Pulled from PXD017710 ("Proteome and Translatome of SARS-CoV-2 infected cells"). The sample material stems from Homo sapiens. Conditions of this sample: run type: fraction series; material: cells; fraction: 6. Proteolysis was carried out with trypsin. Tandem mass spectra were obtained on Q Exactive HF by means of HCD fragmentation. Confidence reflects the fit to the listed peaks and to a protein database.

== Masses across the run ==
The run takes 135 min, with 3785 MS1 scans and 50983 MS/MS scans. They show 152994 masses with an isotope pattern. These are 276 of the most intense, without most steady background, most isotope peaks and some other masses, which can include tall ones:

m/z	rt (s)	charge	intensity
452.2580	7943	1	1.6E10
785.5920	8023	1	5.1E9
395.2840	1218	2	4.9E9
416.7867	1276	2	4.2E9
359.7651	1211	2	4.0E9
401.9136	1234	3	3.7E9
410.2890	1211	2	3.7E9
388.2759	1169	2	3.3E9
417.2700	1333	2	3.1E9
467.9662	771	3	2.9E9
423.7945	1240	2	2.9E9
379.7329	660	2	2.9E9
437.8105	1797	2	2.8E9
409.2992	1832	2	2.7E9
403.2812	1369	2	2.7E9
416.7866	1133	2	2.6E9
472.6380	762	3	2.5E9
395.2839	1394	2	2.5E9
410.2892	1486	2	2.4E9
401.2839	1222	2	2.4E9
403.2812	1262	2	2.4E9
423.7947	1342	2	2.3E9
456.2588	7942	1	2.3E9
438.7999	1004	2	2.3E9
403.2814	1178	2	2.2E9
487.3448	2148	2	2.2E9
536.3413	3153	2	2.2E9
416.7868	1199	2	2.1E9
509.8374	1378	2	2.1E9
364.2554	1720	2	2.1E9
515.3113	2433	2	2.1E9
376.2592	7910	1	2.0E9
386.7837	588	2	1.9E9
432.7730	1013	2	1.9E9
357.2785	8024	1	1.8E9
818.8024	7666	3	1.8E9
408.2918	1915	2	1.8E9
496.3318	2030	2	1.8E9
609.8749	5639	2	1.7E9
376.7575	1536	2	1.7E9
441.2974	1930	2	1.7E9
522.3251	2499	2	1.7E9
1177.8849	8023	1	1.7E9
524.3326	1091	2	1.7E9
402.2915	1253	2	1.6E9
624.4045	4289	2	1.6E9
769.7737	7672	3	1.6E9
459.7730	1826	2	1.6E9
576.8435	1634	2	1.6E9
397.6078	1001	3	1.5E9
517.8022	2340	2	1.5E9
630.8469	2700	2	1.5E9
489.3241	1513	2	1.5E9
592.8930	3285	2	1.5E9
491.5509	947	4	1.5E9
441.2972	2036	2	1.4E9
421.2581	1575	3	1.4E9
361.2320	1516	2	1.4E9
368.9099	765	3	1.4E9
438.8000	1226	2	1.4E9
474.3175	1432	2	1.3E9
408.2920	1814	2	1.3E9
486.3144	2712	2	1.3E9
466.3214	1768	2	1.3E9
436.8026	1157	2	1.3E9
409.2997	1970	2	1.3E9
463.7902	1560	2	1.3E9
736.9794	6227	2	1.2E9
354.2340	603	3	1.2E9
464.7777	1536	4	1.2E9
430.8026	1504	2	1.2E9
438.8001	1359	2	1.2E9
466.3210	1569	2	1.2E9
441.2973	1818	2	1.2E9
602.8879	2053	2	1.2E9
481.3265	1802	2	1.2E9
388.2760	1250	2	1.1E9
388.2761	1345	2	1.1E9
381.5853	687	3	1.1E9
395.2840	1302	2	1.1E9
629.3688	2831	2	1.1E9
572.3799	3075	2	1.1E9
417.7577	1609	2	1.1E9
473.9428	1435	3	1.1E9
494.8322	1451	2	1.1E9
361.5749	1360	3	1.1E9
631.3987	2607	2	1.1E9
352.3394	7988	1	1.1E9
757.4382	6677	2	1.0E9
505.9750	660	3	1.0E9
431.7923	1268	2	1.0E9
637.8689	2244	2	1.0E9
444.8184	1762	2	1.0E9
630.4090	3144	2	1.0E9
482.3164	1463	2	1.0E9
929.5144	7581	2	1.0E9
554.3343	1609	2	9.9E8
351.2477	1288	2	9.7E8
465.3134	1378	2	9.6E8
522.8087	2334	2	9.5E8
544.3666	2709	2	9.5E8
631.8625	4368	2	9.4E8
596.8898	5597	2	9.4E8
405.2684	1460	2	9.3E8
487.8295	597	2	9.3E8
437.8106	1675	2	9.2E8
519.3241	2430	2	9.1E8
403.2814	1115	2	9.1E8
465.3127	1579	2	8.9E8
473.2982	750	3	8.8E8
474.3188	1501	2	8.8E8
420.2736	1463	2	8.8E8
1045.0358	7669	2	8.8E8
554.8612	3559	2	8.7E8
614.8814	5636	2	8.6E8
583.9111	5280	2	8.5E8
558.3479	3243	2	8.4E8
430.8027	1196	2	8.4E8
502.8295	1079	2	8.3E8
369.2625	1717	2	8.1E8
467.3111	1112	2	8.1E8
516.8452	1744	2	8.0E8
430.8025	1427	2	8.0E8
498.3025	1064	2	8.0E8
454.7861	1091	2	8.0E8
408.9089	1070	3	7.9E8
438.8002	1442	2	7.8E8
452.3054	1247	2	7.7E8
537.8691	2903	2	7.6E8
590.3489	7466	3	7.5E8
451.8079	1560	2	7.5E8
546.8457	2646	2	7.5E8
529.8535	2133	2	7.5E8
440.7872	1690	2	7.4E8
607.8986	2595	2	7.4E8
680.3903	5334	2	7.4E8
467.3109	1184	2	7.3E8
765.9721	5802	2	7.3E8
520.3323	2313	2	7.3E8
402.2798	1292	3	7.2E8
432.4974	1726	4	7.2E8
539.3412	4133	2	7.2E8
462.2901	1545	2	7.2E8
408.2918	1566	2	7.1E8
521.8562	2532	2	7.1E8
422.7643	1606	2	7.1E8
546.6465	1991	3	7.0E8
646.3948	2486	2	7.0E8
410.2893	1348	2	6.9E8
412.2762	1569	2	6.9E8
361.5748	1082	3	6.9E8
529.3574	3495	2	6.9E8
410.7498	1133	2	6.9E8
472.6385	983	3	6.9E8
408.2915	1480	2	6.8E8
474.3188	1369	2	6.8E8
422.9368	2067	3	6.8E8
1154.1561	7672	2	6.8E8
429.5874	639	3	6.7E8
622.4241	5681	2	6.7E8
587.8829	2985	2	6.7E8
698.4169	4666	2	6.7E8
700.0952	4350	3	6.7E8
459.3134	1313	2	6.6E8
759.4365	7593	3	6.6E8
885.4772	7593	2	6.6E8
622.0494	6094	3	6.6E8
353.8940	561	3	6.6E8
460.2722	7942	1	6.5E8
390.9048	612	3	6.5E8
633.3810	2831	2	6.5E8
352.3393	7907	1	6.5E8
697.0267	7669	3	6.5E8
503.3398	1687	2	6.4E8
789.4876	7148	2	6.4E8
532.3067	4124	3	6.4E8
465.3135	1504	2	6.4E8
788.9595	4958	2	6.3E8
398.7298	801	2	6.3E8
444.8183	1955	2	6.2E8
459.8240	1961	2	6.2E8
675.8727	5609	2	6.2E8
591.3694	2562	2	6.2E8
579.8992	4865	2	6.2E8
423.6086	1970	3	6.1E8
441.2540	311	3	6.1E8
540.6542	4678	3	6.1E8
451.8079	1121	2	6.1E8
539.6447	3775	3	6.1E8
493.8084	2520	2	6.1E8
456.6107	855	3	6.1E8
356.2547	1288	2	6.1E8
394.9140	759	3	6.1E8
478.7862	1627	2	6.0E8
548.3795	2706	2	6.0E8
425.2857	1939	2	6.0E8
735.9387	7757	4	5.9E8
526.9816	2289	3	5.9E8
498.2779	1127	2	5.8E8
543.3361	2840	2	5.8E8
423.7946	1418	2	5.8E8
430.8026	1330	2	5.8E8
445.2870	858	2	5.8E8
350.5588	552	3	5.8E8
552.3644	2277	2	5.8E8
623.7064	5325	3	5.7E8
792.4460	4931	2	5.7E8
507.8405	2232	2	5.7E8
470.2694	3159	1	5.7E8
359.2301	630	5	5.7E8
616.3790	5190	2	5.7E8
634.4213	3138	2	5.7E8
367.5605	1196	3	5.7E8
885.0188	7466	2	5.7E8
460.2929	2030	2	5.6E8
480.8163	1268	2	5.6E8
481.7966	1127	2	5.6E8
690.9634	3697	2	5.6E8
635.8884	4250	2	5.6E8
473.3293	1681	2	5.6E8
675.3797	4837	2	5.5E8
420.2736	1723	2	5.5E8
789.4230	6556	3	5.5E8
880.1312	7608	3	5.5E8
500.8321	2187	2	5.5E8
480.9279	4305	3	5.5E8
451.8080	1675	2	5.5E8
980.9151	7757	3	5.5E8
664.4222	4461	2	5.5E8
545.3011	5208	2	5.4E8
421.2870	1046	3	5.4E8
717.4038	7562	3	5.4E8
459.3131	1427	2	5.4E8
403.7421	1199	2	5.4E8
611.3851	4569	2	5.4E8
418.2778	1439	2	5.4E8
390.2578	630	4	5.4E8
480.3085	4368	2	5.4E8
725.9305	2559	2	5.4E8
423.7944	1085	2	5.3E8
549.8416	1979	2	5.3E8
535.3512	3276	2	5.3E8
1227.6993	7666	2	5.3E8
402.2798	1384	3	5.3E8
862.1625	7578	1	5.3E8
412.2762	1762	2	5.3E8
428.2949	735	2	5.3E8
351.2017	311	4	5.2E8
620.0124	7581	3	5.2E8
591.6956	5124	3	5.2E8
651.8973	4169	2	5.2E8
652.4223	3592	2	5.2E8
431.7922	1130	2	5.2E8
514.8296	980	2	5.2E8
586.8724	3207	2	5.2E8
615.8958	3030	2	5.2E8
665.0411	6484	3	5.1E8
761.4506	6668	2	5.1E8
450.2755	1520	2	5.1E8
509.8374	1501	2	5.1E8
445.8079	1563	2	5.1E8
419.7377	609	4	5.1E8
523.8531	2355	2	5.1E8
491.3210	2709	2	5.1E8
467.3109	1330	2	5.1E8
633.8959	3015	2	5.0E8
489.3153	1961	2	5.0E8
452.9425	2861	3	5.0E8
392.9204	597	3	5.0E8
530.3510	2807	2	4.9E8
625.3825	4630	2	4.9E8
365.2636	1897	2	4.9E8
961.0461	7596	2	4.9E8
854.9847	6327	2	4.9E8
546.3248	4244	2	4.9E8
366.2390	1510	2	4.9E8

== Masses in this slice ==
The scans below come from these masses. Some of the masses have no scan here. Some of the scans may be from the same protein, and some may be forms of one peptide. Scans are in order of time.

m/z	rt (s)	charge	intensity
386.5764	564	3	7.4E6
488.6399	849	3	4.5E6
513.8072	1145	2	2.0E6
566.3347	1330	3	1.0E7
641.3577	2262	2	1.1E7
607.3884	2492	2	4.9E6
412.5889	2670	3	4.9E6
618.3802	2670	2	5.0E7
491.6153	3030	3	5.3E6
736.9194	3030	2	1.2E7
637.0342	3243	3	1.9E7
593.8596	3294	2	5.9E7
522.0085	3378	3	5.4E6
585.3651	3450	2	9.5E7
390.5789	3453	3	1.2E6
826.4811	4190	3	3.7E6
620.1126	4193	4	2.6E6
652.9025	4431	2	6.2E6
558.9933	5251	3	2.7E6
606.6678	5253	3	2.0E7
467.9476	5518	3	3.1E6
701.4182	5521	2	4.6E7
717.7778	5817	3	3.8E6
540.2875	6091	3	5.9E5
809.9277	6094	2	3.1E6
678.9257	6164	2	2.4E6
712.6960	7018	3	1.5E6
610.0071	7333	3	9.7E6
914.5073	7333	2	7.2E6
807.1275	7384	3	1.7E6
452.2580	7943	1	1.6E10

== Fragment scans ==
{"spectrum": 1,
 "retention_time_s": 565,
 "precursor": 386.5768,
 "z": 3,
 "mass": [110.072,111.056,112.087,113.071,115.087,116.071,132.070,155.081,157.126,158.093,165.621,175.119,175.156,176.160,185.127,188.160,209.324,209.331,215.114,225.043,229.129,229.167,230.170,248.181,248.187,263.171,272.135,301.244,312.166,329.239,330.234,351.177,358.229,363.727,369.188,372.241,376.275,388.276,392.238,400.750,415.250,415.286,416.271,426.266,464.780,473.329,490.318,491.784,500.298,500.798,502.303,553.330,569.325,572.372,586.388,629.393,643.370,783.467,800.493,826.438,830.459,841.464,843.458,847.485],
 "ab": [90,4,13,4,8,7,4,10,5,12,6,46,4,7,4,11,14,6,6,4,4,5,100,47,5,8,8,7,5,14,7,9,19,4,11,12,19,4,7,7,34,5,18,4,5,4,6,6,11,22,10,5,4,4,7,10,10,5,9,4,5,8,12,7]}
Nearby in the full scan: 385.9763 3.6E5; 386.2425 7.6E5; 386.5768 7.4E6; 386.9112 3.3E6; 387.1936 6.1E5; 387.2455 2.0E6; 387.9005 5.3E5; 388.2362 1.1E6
Match: [+229.1629]-QGPGGK[+229.1629]R
P(correct): 60%
From: Ribosome biogenesis regulatory protein homolog (RRS1, Q15050) (or a close relative), if the peptide is right
Matched peaks: tag ion (230.170), y1 (175.119), b2 (415.250), b1 (358.229), Imm-R-NH3 (112.087), y1-NH3 (158.093), y5^2 (372.241), y4-NH3 (629.393), y6 (800.493), y6^2 (400.750), a1 (330.234), y6-NH3^2 (392.238), y6-NH3 (783.467), y3-NH3 (572.372), y5-NH3^2 (363.727), b4 (569.325)

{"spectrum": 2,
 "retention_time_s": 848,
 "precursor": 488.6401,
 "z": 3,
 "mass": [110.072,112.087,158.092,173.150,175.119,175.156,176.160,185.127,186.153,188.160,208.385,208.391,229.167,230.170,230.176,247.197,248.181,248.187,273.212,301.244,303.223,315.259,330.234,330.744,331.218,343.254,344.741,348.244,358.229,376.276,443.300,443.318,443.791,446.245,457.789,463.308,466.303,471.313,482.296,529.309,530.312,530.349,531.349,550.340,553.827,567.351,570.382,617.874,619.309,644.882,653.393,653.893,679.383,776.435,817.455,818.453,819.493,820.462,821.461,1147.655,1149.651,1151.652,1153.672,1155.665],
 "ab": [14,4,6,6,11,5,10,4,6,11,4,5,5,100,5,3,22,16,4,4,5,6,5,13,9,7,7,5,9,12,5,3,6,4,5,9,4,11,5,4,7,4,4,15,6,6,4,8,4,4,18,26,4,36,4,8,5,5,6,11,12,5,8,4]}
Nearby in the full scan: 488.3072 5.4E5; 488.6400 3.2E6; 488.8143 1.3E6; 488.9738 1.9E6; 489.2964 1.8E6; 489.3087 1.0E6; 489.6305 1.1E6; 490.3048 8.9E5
Match: [+229.1629]-TK[+229.1629]PESSK[+229.1629]
P(correct): 99%
From: Shootin-1 (SHTN1, A0MZ66)
Matched peaks: tag ion (230.170), y5 (776.435), y3 (550.340), y1 (376.276), b1 (331.218), y2 (463.308), b2^2 (344.741), y6^2 (567.351), a1 (303.223), b4^2 (457.789), y4 (679.383)

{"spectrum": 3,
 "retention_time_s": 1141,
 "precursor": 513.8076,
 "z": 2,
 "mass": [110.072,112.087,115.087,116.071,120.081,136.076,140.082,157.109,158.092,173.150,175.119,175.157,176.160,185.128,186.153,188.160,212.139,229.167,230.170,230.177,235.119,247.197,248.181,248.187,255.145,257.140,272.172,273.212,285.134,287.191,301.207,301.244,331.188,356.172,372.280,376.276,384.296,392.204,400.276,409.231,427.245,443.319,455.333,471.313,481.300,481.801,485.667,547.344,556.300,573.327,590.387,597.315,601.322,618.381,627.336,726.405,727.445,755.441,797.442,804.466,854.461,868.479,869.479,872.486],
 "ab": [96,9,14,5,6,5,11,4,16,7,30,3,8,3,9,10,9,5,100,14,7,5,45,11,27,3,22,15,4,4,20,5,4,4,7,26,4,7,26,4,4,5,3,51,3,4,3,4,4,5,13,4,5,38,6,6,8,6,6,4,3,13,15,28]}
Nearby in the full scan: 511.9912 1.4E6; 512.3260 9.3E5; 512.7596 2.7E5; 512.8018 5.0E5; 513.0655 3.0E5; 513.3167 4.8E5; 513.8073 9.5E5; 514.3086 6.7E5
Match: [+229.1629]-AVAFHPR
P(correct): 99%
From: Ribosome biogenesis protein BOP1 (BOP1, Q14137)
Matched peaks: tag ion (230.170), Imm-H (110.072), b3 (471.313), b4 (618.381), y1 (175.119), y2-NH3 (255.145), b2 (400.276), y2 (272.172), b1 (301.207), y1-NH3 (158.092), a1 (273.212), a4 (590.387), Imm-R-NH3 (112.087), a5 (727.445), a2 (372.280), internal HP (235.119), y3-NH3 (392.204), b5 (755.441), y5 (627.336), y6 (726.405), Imm-F (120.081), a3 (443.319), y1-H2O (157.109), y4 (556.300), internal AFH (356.172), internal FH (285.134), y3 (409.231), internal FH-CO (257.140)

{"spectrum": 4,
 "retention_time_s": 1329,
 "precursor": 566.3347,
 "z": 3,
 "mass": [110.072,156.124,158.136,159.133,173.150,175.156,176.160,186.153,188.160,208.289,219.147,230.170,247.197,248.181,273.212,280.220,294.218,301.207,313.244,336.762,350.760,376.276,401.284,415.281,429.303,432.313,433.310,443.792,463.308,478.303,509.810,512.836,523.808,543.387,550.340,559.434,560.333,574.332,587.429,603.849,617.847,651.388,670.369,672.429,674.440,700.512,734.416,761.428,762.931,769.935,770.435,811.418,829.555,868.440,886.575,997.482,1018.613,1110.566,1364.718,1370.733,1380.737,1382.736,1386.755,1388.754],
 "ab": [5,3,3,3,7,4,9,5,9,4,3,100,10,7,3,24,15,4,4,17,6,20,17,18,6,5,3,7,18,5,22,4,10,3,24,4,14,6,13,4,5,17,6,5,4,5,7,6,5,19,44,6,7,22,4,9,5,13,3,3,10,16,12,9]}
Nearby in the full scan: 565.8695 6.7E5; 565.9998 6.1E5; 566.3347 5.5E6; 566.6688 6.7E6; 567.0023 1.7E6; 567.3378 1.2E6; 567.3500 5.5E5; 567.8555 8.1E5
Match: [+229.1629]-K[+229.1629]LEGC[+57.0215]TSSK[+229.1629]
P(correct): 99%
From: Shootin-1 (SHTN1, A0MZ66)
Matched peaks: tag ion (230.170), y3 (550.340), y6 (868.440), y1 (376.276), y2 (463.308), b3^2 (415.281), y4 (651.388), b1^2 (294.218), precursor-H2O^3 (560.333), b1 (587.429), y8 (1110.566), b5^2 (523.808), y7 (997.482), b4^2 (443.792), b3 (829.555), b6^2 (574.332), b2^2 (350.760), y5 (811.418), b7^2 (617.847), b2 (700.512), b4 (886.575), a1 (559.434)

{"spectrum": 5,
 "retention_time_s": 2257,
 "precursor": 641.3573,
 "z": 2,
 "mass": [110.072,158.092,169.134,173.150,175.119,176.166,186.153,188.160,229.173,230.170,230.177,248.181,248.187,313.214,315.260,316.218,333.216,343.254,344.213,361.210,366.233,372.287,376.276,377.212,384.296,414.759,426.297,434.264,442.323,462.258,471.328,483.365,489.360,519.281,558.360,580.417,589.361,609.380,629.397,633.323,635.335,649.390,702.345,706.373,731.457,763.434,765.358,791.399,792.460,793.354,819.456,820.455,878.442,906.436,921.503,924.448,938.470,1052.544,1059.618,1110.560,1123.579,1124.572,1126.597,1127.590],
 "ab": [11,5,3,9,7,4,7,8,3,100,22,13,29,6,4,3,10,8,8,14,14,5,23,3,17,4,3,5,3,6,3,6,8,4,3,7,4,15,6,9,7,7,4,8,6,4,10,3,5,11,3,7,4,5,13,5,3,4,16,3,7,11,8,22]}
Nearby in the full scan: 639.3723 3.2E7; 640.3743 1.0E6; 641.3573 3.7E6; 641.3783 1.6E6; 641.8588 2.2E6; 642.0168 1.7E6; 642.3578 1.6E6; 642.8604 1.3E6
Match: [+229.1629]-MTGNC[+57.0215]LK[+229.1629]
P(correct): 99%
From: Ribosome biogenesis protein BRX1 homolog (BRIX1, Q8TDN6)
Matched peaks: tag ion (230.170), y1 (376.276), b1 (361.210), y6 (921.503), b5 (793.354), a5 (765.358), a1 (333.216), b4 (633.323), y2 (489.360), y5 (820.455), y3 (649.390), b2 (462.258), b6 (906.436), a2 (434.264), y4 (763.434), a6 (878.442), b3 (519.281)

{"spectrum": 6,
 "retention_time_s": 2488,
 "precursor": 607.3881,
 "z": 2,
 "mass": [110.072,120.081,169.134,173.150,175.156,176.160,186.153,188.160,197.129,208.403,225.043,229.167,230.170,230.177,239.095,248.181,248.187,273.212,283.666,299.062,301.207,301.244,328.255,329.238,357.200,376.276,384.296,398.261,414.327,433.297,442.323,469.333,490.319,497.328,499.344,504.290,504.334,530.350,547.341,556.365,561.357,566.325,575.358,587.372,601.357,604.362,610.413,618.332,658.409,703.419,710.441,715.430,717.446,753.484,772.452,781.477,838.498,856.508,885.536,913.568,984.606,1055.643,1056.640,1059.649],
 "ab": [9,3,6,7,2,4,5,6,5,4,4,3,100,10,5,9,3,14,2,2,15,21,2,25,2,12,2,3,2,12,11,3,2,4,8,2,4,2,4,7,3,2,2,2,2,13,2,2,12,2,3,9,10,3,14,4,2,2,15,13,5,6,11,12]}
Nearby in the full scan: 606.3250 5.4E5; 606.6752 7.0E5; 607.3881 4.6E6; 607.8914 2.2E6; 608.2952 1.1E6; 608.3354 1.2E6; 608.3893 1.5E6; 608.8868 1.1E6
Match: [+229.1629]-APVIGGGGK[+229.1629]
P(correct): 99%
From: Centrosomal protein of 76 kDa (CEP76, Q8TAP6)
Matched peaks: tag ion (230.170), b1 (301.207), a1 (273.212), y8 (913.568), y5 (604.362), y2 (433.297), y1 (376.276), y6 (717.446), b3 (497.328), y4 (547.341), b7 (781.477), a3 (469.333), a7 (753.484), b2 (398.261), b4 (610.413), b8 (838.498), y3 (490.319)

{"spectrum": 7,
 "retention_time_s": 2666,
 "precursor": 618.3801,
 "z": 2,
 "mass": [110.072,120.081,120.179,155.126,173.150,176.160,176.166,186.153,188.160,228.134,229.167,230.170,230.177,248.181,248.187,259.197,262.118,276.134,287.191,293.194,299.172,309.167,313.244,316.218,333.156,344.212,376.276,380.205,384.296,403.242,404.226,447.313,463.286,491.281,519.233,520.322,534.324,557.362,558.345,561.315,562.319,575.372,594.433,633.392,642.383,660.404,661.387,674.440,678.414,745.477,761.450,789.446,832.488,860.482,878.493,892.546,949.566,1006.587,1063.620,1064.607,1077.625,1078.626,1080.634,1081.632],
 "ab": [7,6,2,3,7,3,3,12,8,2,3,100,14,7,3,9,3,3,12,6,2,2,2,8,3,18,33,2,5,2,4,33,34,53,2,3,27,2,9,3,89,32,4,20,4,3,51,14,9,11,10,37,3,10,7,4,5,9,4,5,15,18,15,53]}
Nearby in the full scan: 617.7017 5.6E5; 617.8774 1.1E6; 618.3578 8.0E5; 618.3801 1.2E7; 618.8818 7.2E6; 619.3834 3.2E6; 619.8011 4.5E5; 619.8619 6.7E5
Match: [+229.1629]-GGFAVQAK[+229.1629]
P(correct): 99%
From: Ribosome biogenesis protein BRX1 homolog (BRIX1, Q8TDN6)
Matched peaks: tag ion (230.170), b4 (562.319), b3 (491.281), b5 (661.387), b6 (789.446), a3 (463.286), y1 (376.276), y2 (447.313), y3 (575.372), a4 (534.324), a5 (633.392), b2 (344.212), y4 (674.440), b1 (287.191), y5 (745.477), b7 (860.482), a6 (761.450), y3-NH3 (558.345), a1 (259.197), a2 (316.218), Imm-F (120.081), y7 (949.566), y6 (892.546), a7 (832.488), internal GFA (276.134), internal AVQ (299.172), y3-H2O (557.362), internal VQ (228.134)

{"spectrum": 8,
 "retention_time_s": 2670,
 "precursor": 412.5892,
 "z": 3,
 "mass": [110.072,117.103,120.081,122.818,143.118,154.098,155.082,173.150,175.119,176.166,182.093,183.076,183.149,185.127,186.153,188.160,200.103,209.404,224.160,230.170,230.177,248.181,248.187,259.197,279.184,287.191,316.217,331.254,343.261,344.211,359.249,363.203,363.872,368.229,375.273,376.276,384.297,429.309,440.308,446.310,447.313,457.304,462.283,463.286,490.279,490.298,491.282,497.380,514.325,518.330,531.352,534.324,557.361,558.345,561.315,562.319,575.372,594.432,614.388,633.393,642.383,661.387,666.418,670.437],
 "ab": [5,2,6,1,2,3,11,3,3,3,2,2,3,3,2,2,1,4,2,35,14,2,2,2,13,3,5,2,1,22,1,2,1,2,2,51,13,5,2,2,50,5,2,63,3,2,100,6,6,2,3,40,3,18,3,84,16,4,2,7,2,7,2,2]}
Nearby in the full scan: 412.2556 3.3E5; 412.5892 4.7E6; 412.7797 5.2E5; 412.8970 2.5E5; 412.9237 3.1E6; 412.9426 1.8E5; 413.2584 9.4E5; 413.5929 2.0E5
The same neutral mass as scan 7, in a different charge state and at about the same time. Shared peaks include that scan's b1, b2, b3, b4, b5, y1, y2 and y3.
Match: [+229.1629]-GGFAVQAK[+229.1629]
P(correct): 99%
From: Ribosome biogenesis protein BRX1 homolog (BRIX1, Q8TDN6)
Matched peaks: b3 (491.282), b4 (562.319), a3 (463.286), y1 (376.276), y2 (447.313), a4 (534.324), tag ion (230.170), b2 (344.211), y3-NH3 (558.345), y3 (575.372), b5 (661.387), a5 (633.393), Imm-F (120.081), a2 (316.217), b1 (287.191), y3-H2O (557.361), y2^2 (224.160), a1 (259.197), internal QA (200.103), y1-NH3 (359.249)

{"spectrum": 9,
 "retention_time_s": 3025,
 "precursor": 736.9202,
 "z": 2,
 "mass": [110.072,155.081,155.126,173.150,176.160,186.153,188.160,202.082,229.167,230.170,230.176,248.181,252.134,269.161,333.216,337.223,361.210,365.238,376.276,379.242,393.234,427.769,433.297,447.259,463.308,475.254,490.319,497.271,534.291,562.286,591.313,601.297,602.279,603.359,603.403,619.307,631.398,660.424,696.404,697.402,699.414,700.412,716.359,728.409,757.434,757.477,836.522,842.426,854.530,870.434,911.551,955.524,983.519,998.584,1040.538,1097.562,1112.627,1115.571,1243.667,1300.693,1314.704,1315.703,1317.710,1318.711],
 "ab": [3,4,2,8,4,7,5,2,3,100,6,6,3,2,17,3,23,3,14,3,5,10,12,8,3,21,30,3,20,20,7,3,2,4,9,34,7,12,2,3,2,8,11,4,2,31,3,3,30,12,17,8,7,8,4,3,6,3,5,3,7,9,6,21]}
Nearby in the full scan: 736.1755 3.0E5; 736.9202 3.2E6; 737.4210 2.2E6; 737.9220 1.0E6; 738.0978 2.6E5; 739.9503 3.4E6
Match: [+229.1629]-MNSGPPGLGGK[+229.1629]
P(correct): 99%
From: Ribosome biogenesis regulatory protein homolog (RRS1, Q15050)
Matched peaks: tag ion (230.170), b4 (619.307), y6 (757.477), y7 (854.530), y3 (490.319), b1 (361.210), b2 (475.254), a3 (534.291), b3 (562.286), a1 (333.216), y8 (911.551), y1 (376.276), y5 (660.424), y2 (433.297), b7 (870.434), b5 (716.359), y7^2 (427.769), y4 (603.403), y9 (998.584), a8 (955.524), a2 (447.259), a4 (591.313), b8 (983.519), y10 (1112.627), internal GP (155.081), b9 (1040.538), precursor-NH3^2 (728.409), b4-H2O (601.297), internal GPP (252.134), y6^2 (379.242), b10 (1097.562), internal NS (202.082), b4-NH3 (602.279)

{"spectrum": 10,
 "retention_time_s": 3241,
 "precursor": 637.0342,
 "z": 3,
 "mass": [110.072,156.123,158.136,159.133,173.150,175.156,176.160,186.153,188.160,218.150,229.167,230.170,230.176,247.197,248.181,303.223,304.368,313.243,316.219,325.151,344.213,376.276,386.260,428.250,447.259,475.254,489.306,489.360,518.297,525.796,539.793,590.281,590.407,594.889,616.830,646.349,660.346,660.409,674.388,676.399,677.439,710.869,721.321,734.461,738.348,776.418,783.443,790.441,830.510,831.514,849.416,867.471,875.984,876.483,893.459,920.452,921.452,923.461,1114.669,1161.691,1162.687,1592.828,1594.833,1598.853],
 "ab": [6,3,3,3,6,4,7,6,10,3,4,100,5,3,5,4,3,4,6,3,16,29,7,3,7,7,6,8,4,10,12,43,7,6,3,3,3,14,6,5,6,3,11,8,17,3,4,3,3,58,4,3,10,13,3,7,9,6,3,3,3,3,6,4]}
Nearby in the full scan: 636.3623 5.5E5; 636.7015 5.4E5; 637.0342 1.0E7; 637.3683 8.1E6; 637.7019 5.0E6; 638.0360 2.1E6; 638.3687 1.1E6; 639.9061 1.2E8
Match: [+229.1629]-NMDMK[+229.1629]PGSTLK[+229.1629]
P(correct): 99%
From: Galectin-2 (LGALS2, P05162)
Matched peaks: tag ion (230.170), y6 (831.514), b3 (590.281), y1 (376.276), b1 (344.213), y8^2 (660.409), b5^2 (539.793), b4 (721.321), y5 (734.461), y2 (489.360), b2 (475.254), y3 (590.407), a2 (447.259), y4 (677.439), y7^2 (594.889), internal MK[+229.1629] (489.306), a1 (316.219), y10^2 (783.443), b9^2 (710.869), b7^2 (616.830), b8^2 (660.346)

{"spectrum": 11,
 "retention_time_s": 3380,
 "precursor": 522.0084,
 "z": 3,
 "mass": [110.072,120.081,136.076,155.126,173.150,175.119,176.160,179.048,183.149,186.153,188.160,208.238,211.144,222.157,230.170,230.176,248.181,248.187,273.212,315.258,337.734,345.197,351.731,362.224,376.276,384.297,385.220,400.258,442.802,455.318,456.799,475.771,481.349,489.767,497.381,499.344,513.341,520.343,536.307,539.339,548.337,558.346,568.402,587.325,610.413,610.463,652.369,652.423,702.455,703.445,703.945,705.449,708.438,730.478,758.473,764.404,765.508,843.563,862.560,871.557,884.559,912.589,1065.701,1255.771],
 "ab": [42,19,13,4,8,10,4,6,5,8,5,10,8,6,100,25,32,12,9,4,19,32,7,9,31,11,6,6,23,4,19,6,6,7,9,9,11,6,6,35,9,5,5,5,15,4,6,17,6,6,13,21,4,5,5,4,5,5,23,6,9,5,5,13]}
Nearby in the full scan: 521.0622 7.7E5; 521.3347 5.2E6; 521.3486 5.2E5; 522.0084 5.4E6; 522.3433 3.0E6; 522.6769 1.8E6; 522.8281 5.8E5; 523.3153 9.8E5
Match: [+229.1629]-DK[+229.1629]PLIYK[+229.1629]
P(correct): 99%
From: Transcriptional regulator ATRX (ATRX, P46100)
Matched peaks: tag ion (230.170), y2 (539.339), b1 (345.197), y1 (376.276), y5 (862.560), b4^2 (456.799), y3 (652.423), y6^2 (610.413), Imm-Y (136.076), b5^2 (513.341), b2^2 (351.731), b2 (702.455), b3^2 (400.258), b4 (912.589), internal K[+229.1629]PL (568.402), y4 (765.508)

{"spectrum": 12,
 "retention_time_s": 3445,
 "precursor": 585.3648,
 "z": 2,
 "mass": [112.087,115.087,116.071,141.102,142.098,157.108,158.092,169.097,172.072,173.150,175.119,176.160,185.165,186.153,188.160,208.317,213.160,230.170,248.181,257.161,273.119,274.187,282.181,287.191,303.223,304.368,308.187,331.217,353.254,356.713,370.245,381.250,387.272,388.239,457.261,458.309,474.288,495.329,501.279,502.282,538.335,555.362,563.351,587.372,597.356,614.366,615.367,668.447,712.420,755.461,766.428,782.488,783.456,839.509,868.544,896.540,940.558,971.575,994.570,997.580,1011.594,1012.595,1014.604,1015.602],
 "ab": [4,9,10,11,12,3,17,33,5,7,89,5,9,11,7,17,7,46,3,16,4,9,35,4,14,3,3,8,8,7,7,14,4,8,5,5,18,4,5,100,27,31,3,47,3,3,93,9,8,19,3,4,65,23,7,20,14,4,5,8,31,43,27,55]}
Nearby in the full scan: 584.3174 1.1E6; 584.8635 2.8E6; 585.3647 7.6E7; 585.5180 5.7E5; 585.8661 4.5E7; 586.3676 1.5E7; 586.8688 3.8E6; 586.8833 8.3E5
Match: [+229.1629]-TGNIPALVR
P(correct): 99%
From: Exportin-2 (CSE1L, P55060)
Matched peaks: b3 (502.282), b4 (615.367), y1 (175.119), b6 (783.456), a4 (587.372), tag ion (230.170), internal IPA (282.181), internal PA (169.097), y5 (555.362), y5-NH3 (538.335), y8 (839.509), b7 (896.540), a6 (755.461), a3 (474.288), y1-NH3 (158.092), y2-NH3 (257.161), a1 (303.223), internal PALV (381.250), internal PA-CO (141.102), y6 (668.447), y2 (274.187), internal LV-CO (185.165), b2 (388.239), b5 (712.420), b1 (331.217), y3-NH3 (370.245), a7 (868.544), internal LV (213.160), internal GN (172.072), y4 (458.309), Imm-R-NH3 (112.087), y3 (387.272), y7 (782.488), b6-NH3 (766.428), y1-H2O (157.108), b4-H2O (597.356)

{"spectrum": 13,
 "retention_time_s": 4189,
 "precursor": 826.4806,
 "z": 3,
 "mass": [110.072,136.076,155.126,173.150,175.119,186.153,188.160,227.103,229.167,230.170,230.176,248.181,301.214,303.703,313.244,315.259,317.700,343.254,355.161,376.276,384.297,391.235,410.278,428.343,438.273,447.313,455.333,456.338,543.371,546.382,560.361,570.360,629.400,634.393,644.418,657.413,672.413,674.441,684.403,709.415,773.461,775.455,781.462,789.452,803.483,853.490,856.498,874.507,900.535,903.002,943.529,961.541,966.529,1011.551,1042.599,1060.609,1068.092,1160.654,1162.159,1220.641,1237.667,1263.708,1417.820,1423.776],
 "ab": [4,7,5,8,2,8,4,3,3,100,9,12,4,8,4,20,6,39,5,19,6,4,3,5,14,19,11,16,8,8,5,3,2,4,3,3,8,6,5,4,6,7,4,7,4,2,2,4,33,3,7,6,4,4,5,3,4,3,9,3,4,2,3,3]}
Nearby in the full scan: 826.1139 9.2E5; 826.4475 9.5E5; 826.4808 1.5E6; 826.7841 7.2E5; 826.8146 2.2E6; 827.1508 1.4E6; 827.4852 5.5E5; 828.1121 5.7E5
Match: [+229.1629]-LISETTSVC[+57.0215]K[+229.1629]PEQVAK[+229.1629]
P(correct): 99%
From: 3-ketodihydrosphingosine reductase (KDSR, Q06136)
Matched peaks: tag ion (230.170), b1 (343.254), y6 (900.535), a1 (315.259), y1 (376.276), y2 (447.313), b2 (456.338), b4 (672.413), y3 (546.382), b3 (543.371), b7-H2O (943.529), b10^2 (789.452), b7 (961.541), b5 (773.461), y4 (674.441), b8-H2O (1042.599), a2 (428.343), internal PEQ (355.161), b6 (874.507), y14^2 (1011.551), y8^2 (709.415), b13^2 (966.529), y15^2 (1068.092), y5 (803.483), b9 (1220.641), a4 (644.418), b8 (1060.609), y8 (1417.820), y4-NH3 (657.413), internal PE (227.103), b6-H2O (856.498), y7^2 (629.400)

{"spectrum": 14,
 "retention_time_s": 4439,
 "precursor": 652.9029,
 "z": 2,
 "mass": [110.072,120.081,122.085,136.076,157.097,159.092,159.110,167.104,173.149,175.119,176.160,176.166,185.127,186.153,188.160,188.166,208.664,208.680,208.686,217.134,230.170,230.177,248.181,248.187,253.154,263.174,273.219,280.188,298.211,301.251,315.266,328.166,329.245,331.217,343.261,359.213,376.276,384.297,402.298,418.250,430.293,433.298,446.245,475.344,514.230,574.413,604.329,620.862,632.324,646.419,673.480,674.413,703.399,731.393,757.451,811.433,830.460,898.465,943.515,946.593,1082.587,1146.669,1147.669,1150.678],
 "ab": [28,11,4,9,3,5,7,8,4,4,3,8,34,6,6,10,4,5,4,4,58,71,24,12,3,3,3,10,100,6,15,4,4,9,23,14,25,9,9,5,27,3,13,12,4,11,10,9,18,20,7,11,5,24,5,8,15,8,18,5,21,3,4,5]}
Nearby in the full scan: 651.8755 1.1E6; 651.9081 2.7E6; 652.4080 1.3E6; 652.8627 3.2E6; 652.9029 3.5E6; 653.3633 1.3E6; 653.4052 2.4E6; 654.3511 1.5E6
Match: [+229.1629]-ESWVVVK[+229.1629]
P(correct): 99%
From: RUS family member 1 (RUSF1, Q96GQ5)
Matched peaks: internal VVV (298.211), tag ion (230.170), y1 (376.276), b4 (731.393), b3 (632.324), b5 (830.460), b1 (359.213), b2 (446.245), y2 (475.344), y3 (574.413), a3 (604.329), a1 (331.217), y4 (673.480), a4 (703.399), Imm-W (159.092), a2 (418.250), y6 (946.593)

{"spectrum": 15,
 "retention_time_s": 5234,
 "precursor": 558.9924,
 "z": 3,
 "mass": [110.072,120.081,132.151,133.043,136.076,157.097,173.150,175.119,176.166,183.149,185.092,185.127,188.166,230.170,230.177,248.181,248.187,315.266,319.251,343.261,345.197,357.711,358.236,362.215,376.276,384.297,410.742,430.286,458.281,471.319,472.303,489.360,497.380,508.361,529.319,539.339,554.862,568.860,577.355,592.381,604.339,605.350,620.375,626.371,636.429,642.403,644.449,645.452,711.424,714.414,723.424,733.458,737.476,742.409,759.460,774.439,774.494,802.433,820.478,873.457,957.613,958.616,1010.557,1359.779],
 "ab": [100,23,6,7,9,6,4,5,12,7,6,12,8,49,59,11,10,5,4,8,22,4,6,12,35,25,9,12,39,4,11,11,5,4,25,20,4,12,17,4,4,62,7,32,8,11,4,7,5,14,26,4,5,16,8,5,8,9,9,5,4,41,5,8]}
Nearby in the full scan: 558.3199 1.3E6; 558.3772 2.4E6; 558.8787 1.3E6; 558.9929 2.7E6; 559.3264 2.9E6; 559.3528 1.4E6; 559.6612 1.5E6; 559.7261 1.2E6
Match: [+229.1629]-DLFHIPPSYK[+229.1629]
P(correct): 99%
From: Apoptosis inhibitor 5 (API5, Q9BZZ5)
Matched peaks: Imm-H (110.072), b3 (605.350), tag ion (230.170), b2 (458.281), y1 (376.276), y3 (626.371), y4 (723.424), Imm-F (120.081), b1 (345.197), y2 (539.339), a3 (577.355), b4 (742.409), a4 (714.414), a2 (430.286), y4^2 (362.215), Imm-Y (136.076), y5^2 (410.742), y5 (820.478), internal PS-CO (157.097), internal PS (185.092)

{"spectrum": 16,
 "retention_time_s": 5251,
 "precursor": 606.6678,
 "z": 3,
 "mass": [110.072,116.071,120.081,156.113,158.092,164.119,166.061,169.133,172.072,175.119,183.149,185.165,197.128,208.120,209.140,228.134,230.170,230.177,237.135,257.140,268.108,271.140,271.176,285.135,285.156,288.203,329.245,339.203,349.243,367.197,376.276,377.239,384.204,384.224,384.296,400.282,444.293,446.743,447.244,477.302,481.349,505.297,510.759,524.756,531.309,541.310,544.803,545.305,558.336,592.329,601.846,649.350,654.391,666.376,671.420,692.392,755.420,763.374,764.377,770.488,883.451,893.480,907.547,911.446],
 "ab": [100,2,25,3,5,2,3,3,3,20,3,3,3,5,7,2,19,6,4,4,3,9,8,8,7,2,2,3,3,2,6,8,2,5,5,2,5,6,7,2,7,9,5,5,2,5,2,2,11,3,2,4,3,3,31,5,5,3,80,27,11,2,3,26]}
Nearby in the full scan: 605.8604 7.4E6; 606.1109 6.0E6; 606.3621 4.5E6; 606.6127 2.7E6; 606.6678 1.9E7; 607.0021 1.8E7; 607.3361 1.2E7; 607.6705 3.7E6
Match: [+229.1629]-FQSGDFHVINGVLR
P(correct): 99%
From: Exportin-2 (CSE1L, P55060)
Matched peaks: Imm-H (110.072), b5 (764.377), y6 (671.420), y7 (770.488), b6 (911.446), Imm-F (120.081), y1 (175.119), tag ion (230.170), a6 (883.451), y5 (558.336), internal NGV (271.140), b2 (505.297), b1 (377.239), internal FH (285.135), y2-NH3 (271.176), internal HV-CO (209.140), internal ING (285.156), y4 (444.293), b7^2 (524.756), internal VING (384.224), y5-NH3 (541.310), y1-NH3 (158.092), internal HV (237.135), b4 (649.350), internal FH-CO (257.140), a1 (349.243), b3 (592.329), y8 (907.547), internal NG (172.072), y6-NH3 (654.391), internal FHV (384.204), internal IN (228.134), y2 (288.203), a2 (477.302)

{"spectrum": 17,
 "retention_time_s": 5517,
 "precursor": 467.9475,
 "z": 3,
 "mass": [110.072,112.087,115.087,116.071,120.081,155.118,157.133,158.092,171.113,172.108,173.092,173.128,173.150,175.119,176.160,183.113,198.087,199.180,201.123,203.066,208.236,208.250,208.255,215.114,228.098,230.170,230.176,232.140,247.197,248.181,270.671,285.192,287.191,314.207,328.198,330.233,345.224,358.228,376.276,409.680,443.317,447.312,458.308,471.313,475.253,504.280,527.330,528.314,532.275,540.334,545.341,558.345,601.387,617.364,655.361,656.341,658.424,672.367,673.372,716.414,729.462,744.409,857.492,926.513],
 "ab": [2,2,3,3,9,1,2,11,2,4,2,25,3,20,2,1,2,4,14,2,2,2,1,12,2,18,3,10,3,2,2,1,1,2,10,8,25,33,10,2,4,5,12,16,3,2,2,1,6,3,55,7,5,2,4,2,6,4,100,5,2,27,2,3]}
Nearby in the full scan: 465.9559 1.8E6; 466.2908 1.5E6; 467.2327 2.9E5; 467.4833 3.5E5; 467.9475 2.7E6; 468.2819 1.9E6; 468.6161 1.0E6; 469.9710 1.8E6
Match: [+229.1629]-QLSDAISIIGR
P(correct): 99%
From: Exportin-2 (CSE1L, P55060)
Matched peaks: b4 (673.372), y5 (545.341), b1 (358.228), b5 (744.409), internal LS-CO (173.128), y3 (345.224), y1 (175.119), tag ion (230.170), b2 (471.313), internal LS (201.123), y4 (458.308), y2-NH3 (215.114), y1-NH3 (158.092), y3-NH3 (328.198), y2 (232.140), a1 (330.233), b3 (558.345), y6 (658.424), a5 (716.414), b4-H2O (655.361), a2 (443.317), b7-H2O (926.513), b3-H2O (540.334), Imm-R-NH3 (112.087), internal IG (171.113), y7 (729.462), y5-H2O (527.330), b6 (857.492), internal ISI (314.207), b4-NH3 (656.341), internal SD (203.066), internal LS-H2O (183.113), y5-NH3 (528.314)

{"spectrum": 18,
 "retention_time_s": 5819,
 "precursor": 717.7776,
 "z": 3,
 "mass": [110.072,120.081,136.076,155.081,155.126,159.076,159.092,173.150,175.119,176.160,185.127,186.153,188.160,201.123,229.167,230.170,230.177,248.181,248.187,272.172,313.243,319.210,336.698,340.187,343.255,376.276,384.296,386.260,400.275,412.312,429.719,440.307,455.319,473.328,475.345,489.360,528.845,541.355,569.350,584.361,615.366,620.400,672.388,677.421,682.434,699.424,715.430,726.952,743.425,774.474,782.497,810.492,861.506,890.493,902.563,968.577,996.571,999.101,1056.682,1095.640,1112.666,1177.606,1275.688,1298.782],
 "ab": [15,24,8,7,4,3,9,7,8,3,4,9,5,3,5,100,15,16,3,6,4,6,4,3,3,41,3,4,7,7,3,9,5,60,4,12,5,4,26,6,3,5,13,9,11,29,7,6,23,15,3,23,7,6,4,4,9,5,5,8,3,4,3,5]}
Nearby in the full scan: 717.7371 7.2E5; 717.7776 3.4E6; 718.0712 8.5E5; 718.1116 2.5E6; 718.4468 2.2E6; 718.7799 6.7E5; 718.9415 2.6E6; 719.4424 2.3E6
Match: [+229.1629]-PIEIQWVK[+229.1629]PEPK[+229.1629]
P(correct): 99%
From: Ribosome biogenesis protein BRX1 homolog (BRIX1, Q8TDN6)
Matched peaks: tag ion (230.170), y2 (473.328), y1 (376.276), y4 (699.424), b3 (569.350), b5 (810.492), b4 (682.434), b6 (996.571), Imm-W (159.092), b2 (440.307), b7 (1095.640), a2 (412.312), b8^2 (726.952), y3-H2O (584.361), y5^2 (528.845), y5 (1056.682), y2-H2O (455.319), a6 (968.577), a3 (541.355), a5 (782.497)

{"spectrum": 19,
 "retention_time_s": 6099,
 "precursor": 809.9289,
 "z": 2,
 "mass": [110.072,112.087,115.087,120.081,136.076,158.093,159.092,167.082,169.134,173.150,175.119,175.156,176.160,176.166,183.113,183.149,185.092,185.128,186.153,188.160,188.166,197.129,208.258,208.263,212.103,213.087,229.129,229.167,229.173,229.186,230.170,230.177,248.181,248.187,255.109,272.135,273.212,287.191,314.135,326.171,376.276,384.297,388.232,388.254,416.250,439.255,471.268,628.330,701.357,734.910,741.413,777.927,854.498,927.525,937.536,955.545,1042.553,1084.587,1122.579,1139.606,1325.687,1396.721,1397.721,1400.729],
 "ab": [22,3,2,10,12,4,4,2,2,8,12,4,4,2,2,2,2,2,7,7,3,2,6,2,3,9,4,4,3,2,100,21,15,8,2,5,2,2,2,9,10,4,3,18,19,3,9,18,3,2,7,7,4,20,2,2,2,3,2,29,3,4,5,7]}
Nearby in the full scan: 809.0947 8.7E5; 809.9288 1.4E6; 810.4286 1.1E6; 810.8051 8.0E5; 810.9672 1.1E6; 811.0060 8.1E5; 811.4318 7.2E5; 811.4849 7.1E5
Match: [+229.1629]-WPDLLTEM[+15.9949]VNR
P(correct): 99%
From: Exportin-2 (CSE1L, P55060)
Matched peaks: tag ion (230.170), y10-CH4SO (1139.606), y8-CH4SO (927.525), b1 (416.250), b3 (628.330), a1 (388.254), y1 (175.119), y4-CH4SO (471.268), internal PDL (326.171), precursor-CH4SO^2 (777.927), b4 (741.413), y2-NH3 (272.135), y1-NH3 (158.093), Imm-W (159.092), b5 (854.498), b7 (1084.587), Imm-R-NH3 (112.087), y6-CH4SO (701.357), y3 (388.232), internal PDLL (439.255), y9-CH4SO (1042.553), b6-H2O (937.536), b6 (955.545)

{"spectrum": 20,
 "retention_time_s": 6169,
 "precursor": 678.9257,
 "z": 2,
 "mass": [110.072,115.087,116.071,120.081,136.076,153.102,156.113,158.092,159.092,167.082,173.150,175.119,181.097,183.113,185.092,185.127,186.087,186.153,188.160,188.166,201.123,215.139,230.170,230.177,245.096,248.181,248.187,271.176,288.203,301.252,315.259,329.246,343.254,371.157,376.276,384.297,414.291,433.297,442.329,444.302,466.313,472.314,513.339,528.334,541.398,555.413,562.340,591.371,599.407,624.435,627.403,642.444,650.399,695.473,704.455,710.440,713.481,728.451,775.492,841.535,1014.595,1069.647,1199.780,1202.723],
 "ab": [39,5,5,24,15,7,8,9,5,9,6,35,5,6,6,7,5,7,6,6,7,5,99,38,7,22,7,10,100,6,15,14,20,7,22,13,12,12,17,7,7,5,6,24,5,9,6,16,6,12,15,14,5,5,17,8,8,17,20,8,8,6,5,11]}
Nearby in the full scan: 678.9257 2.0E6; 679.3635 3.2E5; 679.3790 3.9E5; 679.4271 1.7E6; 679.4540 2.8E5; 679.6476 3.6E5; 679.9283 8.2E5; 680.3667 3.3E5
Match: [+229.1629]-IANVTLIDLR
P(correct): 99%
From: Lysine-specific demethylase 2A (KDM2A, Q9Y2K7)
Matched peaks: y2 (288.203), tag ion (230.170), y1 (175.119), b3 (528.334), b1 (343.254), b5 (728.451), a1 (315.259), b4 (627.403), b2 (414.291), y2-NH3 (271.176), y1-NH3 (158.092), y9 (1014.595), b5-H2O (710.440), b6 (841.535), b8 (1069.647), a4 (599.407)

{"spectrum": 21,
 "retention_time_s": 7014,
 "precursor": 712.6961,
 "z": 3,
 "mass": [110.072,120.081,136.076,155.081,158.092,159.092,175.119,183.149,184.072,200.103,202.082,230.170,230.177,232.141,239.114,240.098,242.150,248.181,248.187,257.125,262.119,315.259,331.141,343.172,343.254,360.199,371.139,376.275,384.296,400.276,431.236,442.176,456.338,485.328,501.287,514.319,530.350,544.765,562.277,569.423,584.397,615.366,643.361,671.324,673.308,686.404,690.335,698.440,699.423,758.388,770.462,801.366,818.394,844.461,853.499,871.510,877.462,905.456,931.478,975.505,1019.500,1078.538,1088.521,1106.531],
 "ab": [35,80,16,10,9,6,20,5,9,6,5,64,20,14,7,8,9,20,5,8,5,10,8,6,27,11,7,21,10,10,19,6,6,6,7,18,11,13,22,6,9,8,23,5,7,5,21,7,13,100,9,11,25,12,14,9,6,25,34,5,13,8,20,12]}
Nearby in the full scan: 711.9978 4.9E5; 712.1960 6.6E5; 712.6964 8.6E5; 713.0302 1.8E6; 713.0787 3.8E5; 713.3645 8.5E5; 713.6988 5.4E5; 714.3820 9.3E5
Match: [+229.1629]-LGNEDFNSVIQQMAQGR
P(correct): 99%
From: InaD-like protein (PATJ, Q8NI35)
Matched peaks: b5 (758.388), Imm-F (120.081), tag ion (230.170), y8 (931.478), b1 (343.254), b6 (905.456), y7 (818.394), b4 (643.361), y5 (562.277), y6 (690.335), b8-H2O (1088.521), y1 (175.119), y4 (431.236), b3 (514.319), y2 (232.141), b7 (1019.500), b8 (1106.531), y7-NH3 (801.366), y3 (360.199), b2 (400.276), a1 (315.259), internal NS-H2O (184.072), y1-NH3 (158.092), internal IQ (242.150), internal QQ (257.125), a4 (615.366), a8 (1078.538), internal QMA (331.141), y6-NH3 (673.308), y3-NH3 (343.172), a6 (877.462), internal AQ (200.103), internal FN (262.119), internal NS (202.082)

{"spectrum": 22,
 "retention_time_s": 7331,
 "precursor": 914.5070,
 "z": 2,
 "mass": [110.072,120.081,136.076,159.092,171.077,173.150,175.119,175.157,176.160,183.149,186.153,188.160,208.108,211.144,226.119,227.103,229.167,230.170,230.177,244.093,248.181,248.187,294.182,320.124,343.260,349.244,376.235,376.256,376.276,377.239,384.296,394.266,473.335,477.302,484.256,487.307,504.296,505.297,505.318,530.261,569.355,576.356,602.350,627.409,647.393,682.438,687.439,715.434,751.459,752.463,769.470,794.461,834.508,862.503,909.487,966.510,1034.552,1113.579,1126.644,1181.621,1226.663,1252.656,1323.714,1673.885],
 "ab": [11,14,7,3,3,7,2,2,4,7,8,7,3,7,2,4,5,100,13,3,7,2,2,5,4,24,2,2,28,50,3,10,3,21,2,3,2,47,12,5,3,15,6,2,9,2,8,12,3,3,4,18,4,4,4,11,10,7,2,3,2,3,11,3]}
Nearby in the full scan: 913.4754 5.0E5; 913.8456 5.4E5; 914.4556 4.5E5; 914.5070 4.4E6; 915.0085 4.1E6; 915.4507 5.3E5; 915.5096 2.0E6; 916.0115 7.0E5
Match: [+229.1629]-FQPLFGDFAAEK[+229.1629]
P(correct): 99%
From: Ribosome biogenesis regulatory protein homolog (RRS1, Q15050)
Matched peaks: tag ion (230.170), b1 (377.239), b2 (505.297), y1 (376.276), a1 (349.244), a2 (477.302), y5 (794.461), y3 (576.356), Imm-F (120.081), y2 (505.318), b4 (715.434), y7 (966.510), b7 (1034.552), y4 (647.393), a4 (687.439), internal PL-CO (183.149), y8 (1113.579), internal PL (211.144), b3 (602.350), internal FGD (320.124), internal PLFGD (530.261), a5 (834.508), b5 (862.503), y6 (909.487), b8 (1181.621), b9 (1252.656), y2-H2O (487.307), y9 (1226.663), internal QP (226.119)

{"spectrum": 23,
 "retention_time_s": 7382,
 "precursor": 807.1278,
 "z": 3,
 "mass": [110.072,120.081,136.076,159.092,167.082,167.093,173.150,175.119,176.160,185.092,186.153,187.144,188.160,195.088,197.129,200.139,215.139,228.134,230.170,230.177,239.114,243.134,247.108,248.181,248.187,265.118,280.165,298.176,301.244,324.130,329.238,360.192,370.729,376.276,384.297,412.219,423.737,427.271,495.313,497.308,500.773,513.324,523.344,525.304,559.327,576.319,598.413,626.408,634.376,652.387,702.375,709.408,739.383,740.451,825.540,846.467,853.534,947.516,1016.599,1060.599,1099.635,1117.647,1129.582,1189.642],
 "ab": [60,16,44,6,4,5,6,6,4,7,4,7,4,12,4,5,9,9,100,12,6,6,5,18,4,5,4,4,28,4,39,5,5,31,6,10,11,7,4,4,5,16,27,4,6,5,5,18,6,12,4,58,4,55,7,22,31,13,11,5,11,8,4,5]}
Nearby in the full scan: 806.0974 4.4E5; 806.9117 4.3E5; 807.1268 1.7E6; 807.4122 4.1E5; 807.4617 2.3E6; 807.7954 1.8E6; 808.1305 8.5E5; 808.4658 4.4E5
Match: [+229.1629]-VPSINLYTIELTHGEFK[+229.1629]
P(correct): 99%
From: Phospholipase D1 (PLD1, Q13393)
Matched peaks: tag ion (230.170), Imm-H (110.072), y4 (709.408), b5 (740.451), Imm-Y (136.076), b1 (329.238), b6 (853.534), y1 (376.276), a1 (301.244), y2 (523.344), y5 (846.467), b4 (626.408), b3 (513.324), Imm-F (120.081), y6 (947.516), y3 (652.387), internal HG (195.088), b8-H2O (1099.635), b7 (1016.599), y5^2 (423.737), internal PSIN (412.219), internal TI (215.139), internal IN (228.134), b8 (1117.647), internal PS (185.092), internal TI-CO (187.144), a6 (825.540), internal TH (239.114), y3-H2O (634.376), internal IE (243.134), internal IN-CO (200.139), y7 (1060.599), internal HG-CO (167.093), internal YT-H2O (247.108), y8 (1189.642), internal YT (265.118), a4 (598.413), internal HGE (324.130), b3-H2O (495.313), internal PSI-H2O (280.165), internal PSINL (525.304), internal PS-H2O (167.082), internal TI-H2O (197.129), internal PSI (298.176)

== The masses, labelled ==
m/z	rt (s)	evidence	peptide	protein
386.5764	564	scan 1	[+229.1629]-QGPGGK[+229.1629]R (uncertain)	RRS1 (or a close relative), if the peptide is right
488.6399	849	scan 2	[+229.1629]-TK[+229.1629]PESSK[+229.1629]	SHTN1
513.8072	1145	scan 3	[+229.1629]-AVAFHPR	BOP1
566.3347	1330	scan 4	[+229.1629]-K[+229.1629]LEGC[+57.0215]TSSK[+229.1629]	SHTN1
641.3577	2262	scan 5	[+229.1629]-MTGNC[+57.0215]LK[+229.1629]	BRIX1
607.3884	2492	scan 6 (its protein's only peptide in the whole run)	[+229.1629]-APVIGGGGK[+229.1629]	CEP76 (rests on one peptide)
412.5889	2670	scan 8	[+229.1629]-GGFAVQAK[+229.1629]	BRIX1
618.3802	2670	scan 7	[+229.1629]-GGFAVQAK[+229.1629]	BRIX1
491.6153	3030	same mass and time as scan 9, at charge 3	[+229.1629]-MNSGPPGLGGK[+229.1629]	RRS1
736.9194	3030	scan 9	[+229.1629]-MNSGPPGLGGK[+229.1629]	RRS1
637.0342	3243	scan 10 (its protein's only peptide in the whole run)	[+229.1629]-NMDMK[+229.1629]PGSTLK[+229.1629]	LGALS2 (rests on one peptide)
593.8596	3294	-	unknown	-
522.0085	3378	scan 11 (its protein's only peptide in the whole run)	[+229.1629]-DK[+229.1629]PLIYK[+229.1629]	ATRX (rests on one peptide)
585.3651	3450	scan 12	[+229.1629]-TGNIPALVR	CSE1L
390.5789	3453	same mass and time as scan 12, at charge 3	[+229.1629]-TGNIPALVR	CSE1L
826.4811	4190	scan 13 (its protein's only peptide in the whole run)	[+229.1629]-LISETTSVC[+57.0215]K[+229.1629]PEQVAK[+229.1629]	KDSR (rests on one peptide)
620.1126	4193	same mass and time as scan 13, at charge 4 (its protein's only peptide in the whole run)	[+229.1629]-LISETTSVC[+57.0215]K[+229.1629]PEQVAK[+229.1629]	KDSR (rests on one peptide)
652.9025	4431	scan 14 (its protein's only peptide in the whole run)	[+229.1629]-ESWVVVK[+229.1629]	RUSF1 (rests on one peptide)
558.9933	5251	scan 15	[+229.1629]-DLFHIPPSYK[+229.1629]	API5
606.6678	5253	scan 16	[+229.1629]-FQSGDFHVINGVLR	CSE1L
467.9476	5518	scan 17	[+229.1629]-QLSDAISIIGR	CSE1L
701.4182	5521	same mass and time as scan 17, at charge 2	[+229.1629]-QLSDAISIIGR	CSE1L
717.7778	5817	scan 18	[+229.1629]-PIEIQWVK[+229.1629]PEPK[+229.1629]	BRIX1
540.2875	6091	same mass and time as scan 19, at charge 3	[+229.1629]-WPDLLTEM[+15.9949]VNR	CSE1L
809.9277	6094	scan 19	[+229.1629]-WPDLLTEM[+15.9949]VNR	CSE1L
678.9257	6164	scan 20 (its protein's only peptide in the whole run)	[+229.1629]-IANVTLIDLR	KDM2A (rests on one peptide)
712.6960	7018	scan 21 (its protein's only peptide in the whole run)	[+229.1629]-LGNEDFNSVIQQMAQGR	PATJ (rests on one peptide)
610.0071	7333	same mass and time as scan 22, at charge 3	[+229.1629]-FQPLFGDFAAEK[+229.1629]	RRS1
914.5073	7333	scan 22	[+229.1629]-FQPLFGDFAAEK[+229.1629]	RRS1
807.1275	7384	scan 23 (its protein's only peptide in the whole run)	[+229.1629]-VPSINLYTIELTHGEFK[+229.1629]	PLD1 (rests on one peptide)
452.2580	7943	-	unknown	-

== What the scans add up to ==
- Scans 2 and 4: 2 peptides of Shootin-1 (SHTN1, A0MZ66). These scans cover residues 434-440 and 546-554 of its 631 residues.
- Scans 5, 7, 8 and 18: 3 peptides of Ribosome biogenesis protein BRX1 homolog (BRIX1, Q8TDN6). These scans cover residues 10-17, 154-160 and 315-326 of its 353 residues.
- Scans 9 and 22: 2 peptides of Ribosome biogenesis regulatory protein homolog (RRS1, Q15050). These scans cover residues 254-265 and 342-352 of its 365 residues. Scan 1 may belong here too.
- Scans 12, 16, 17 and 19: 4 peptides of Exportin-2 (CSE1L, P55060). These scans cover residues 110-120, 127-151 and 698-706 of its 971 residues.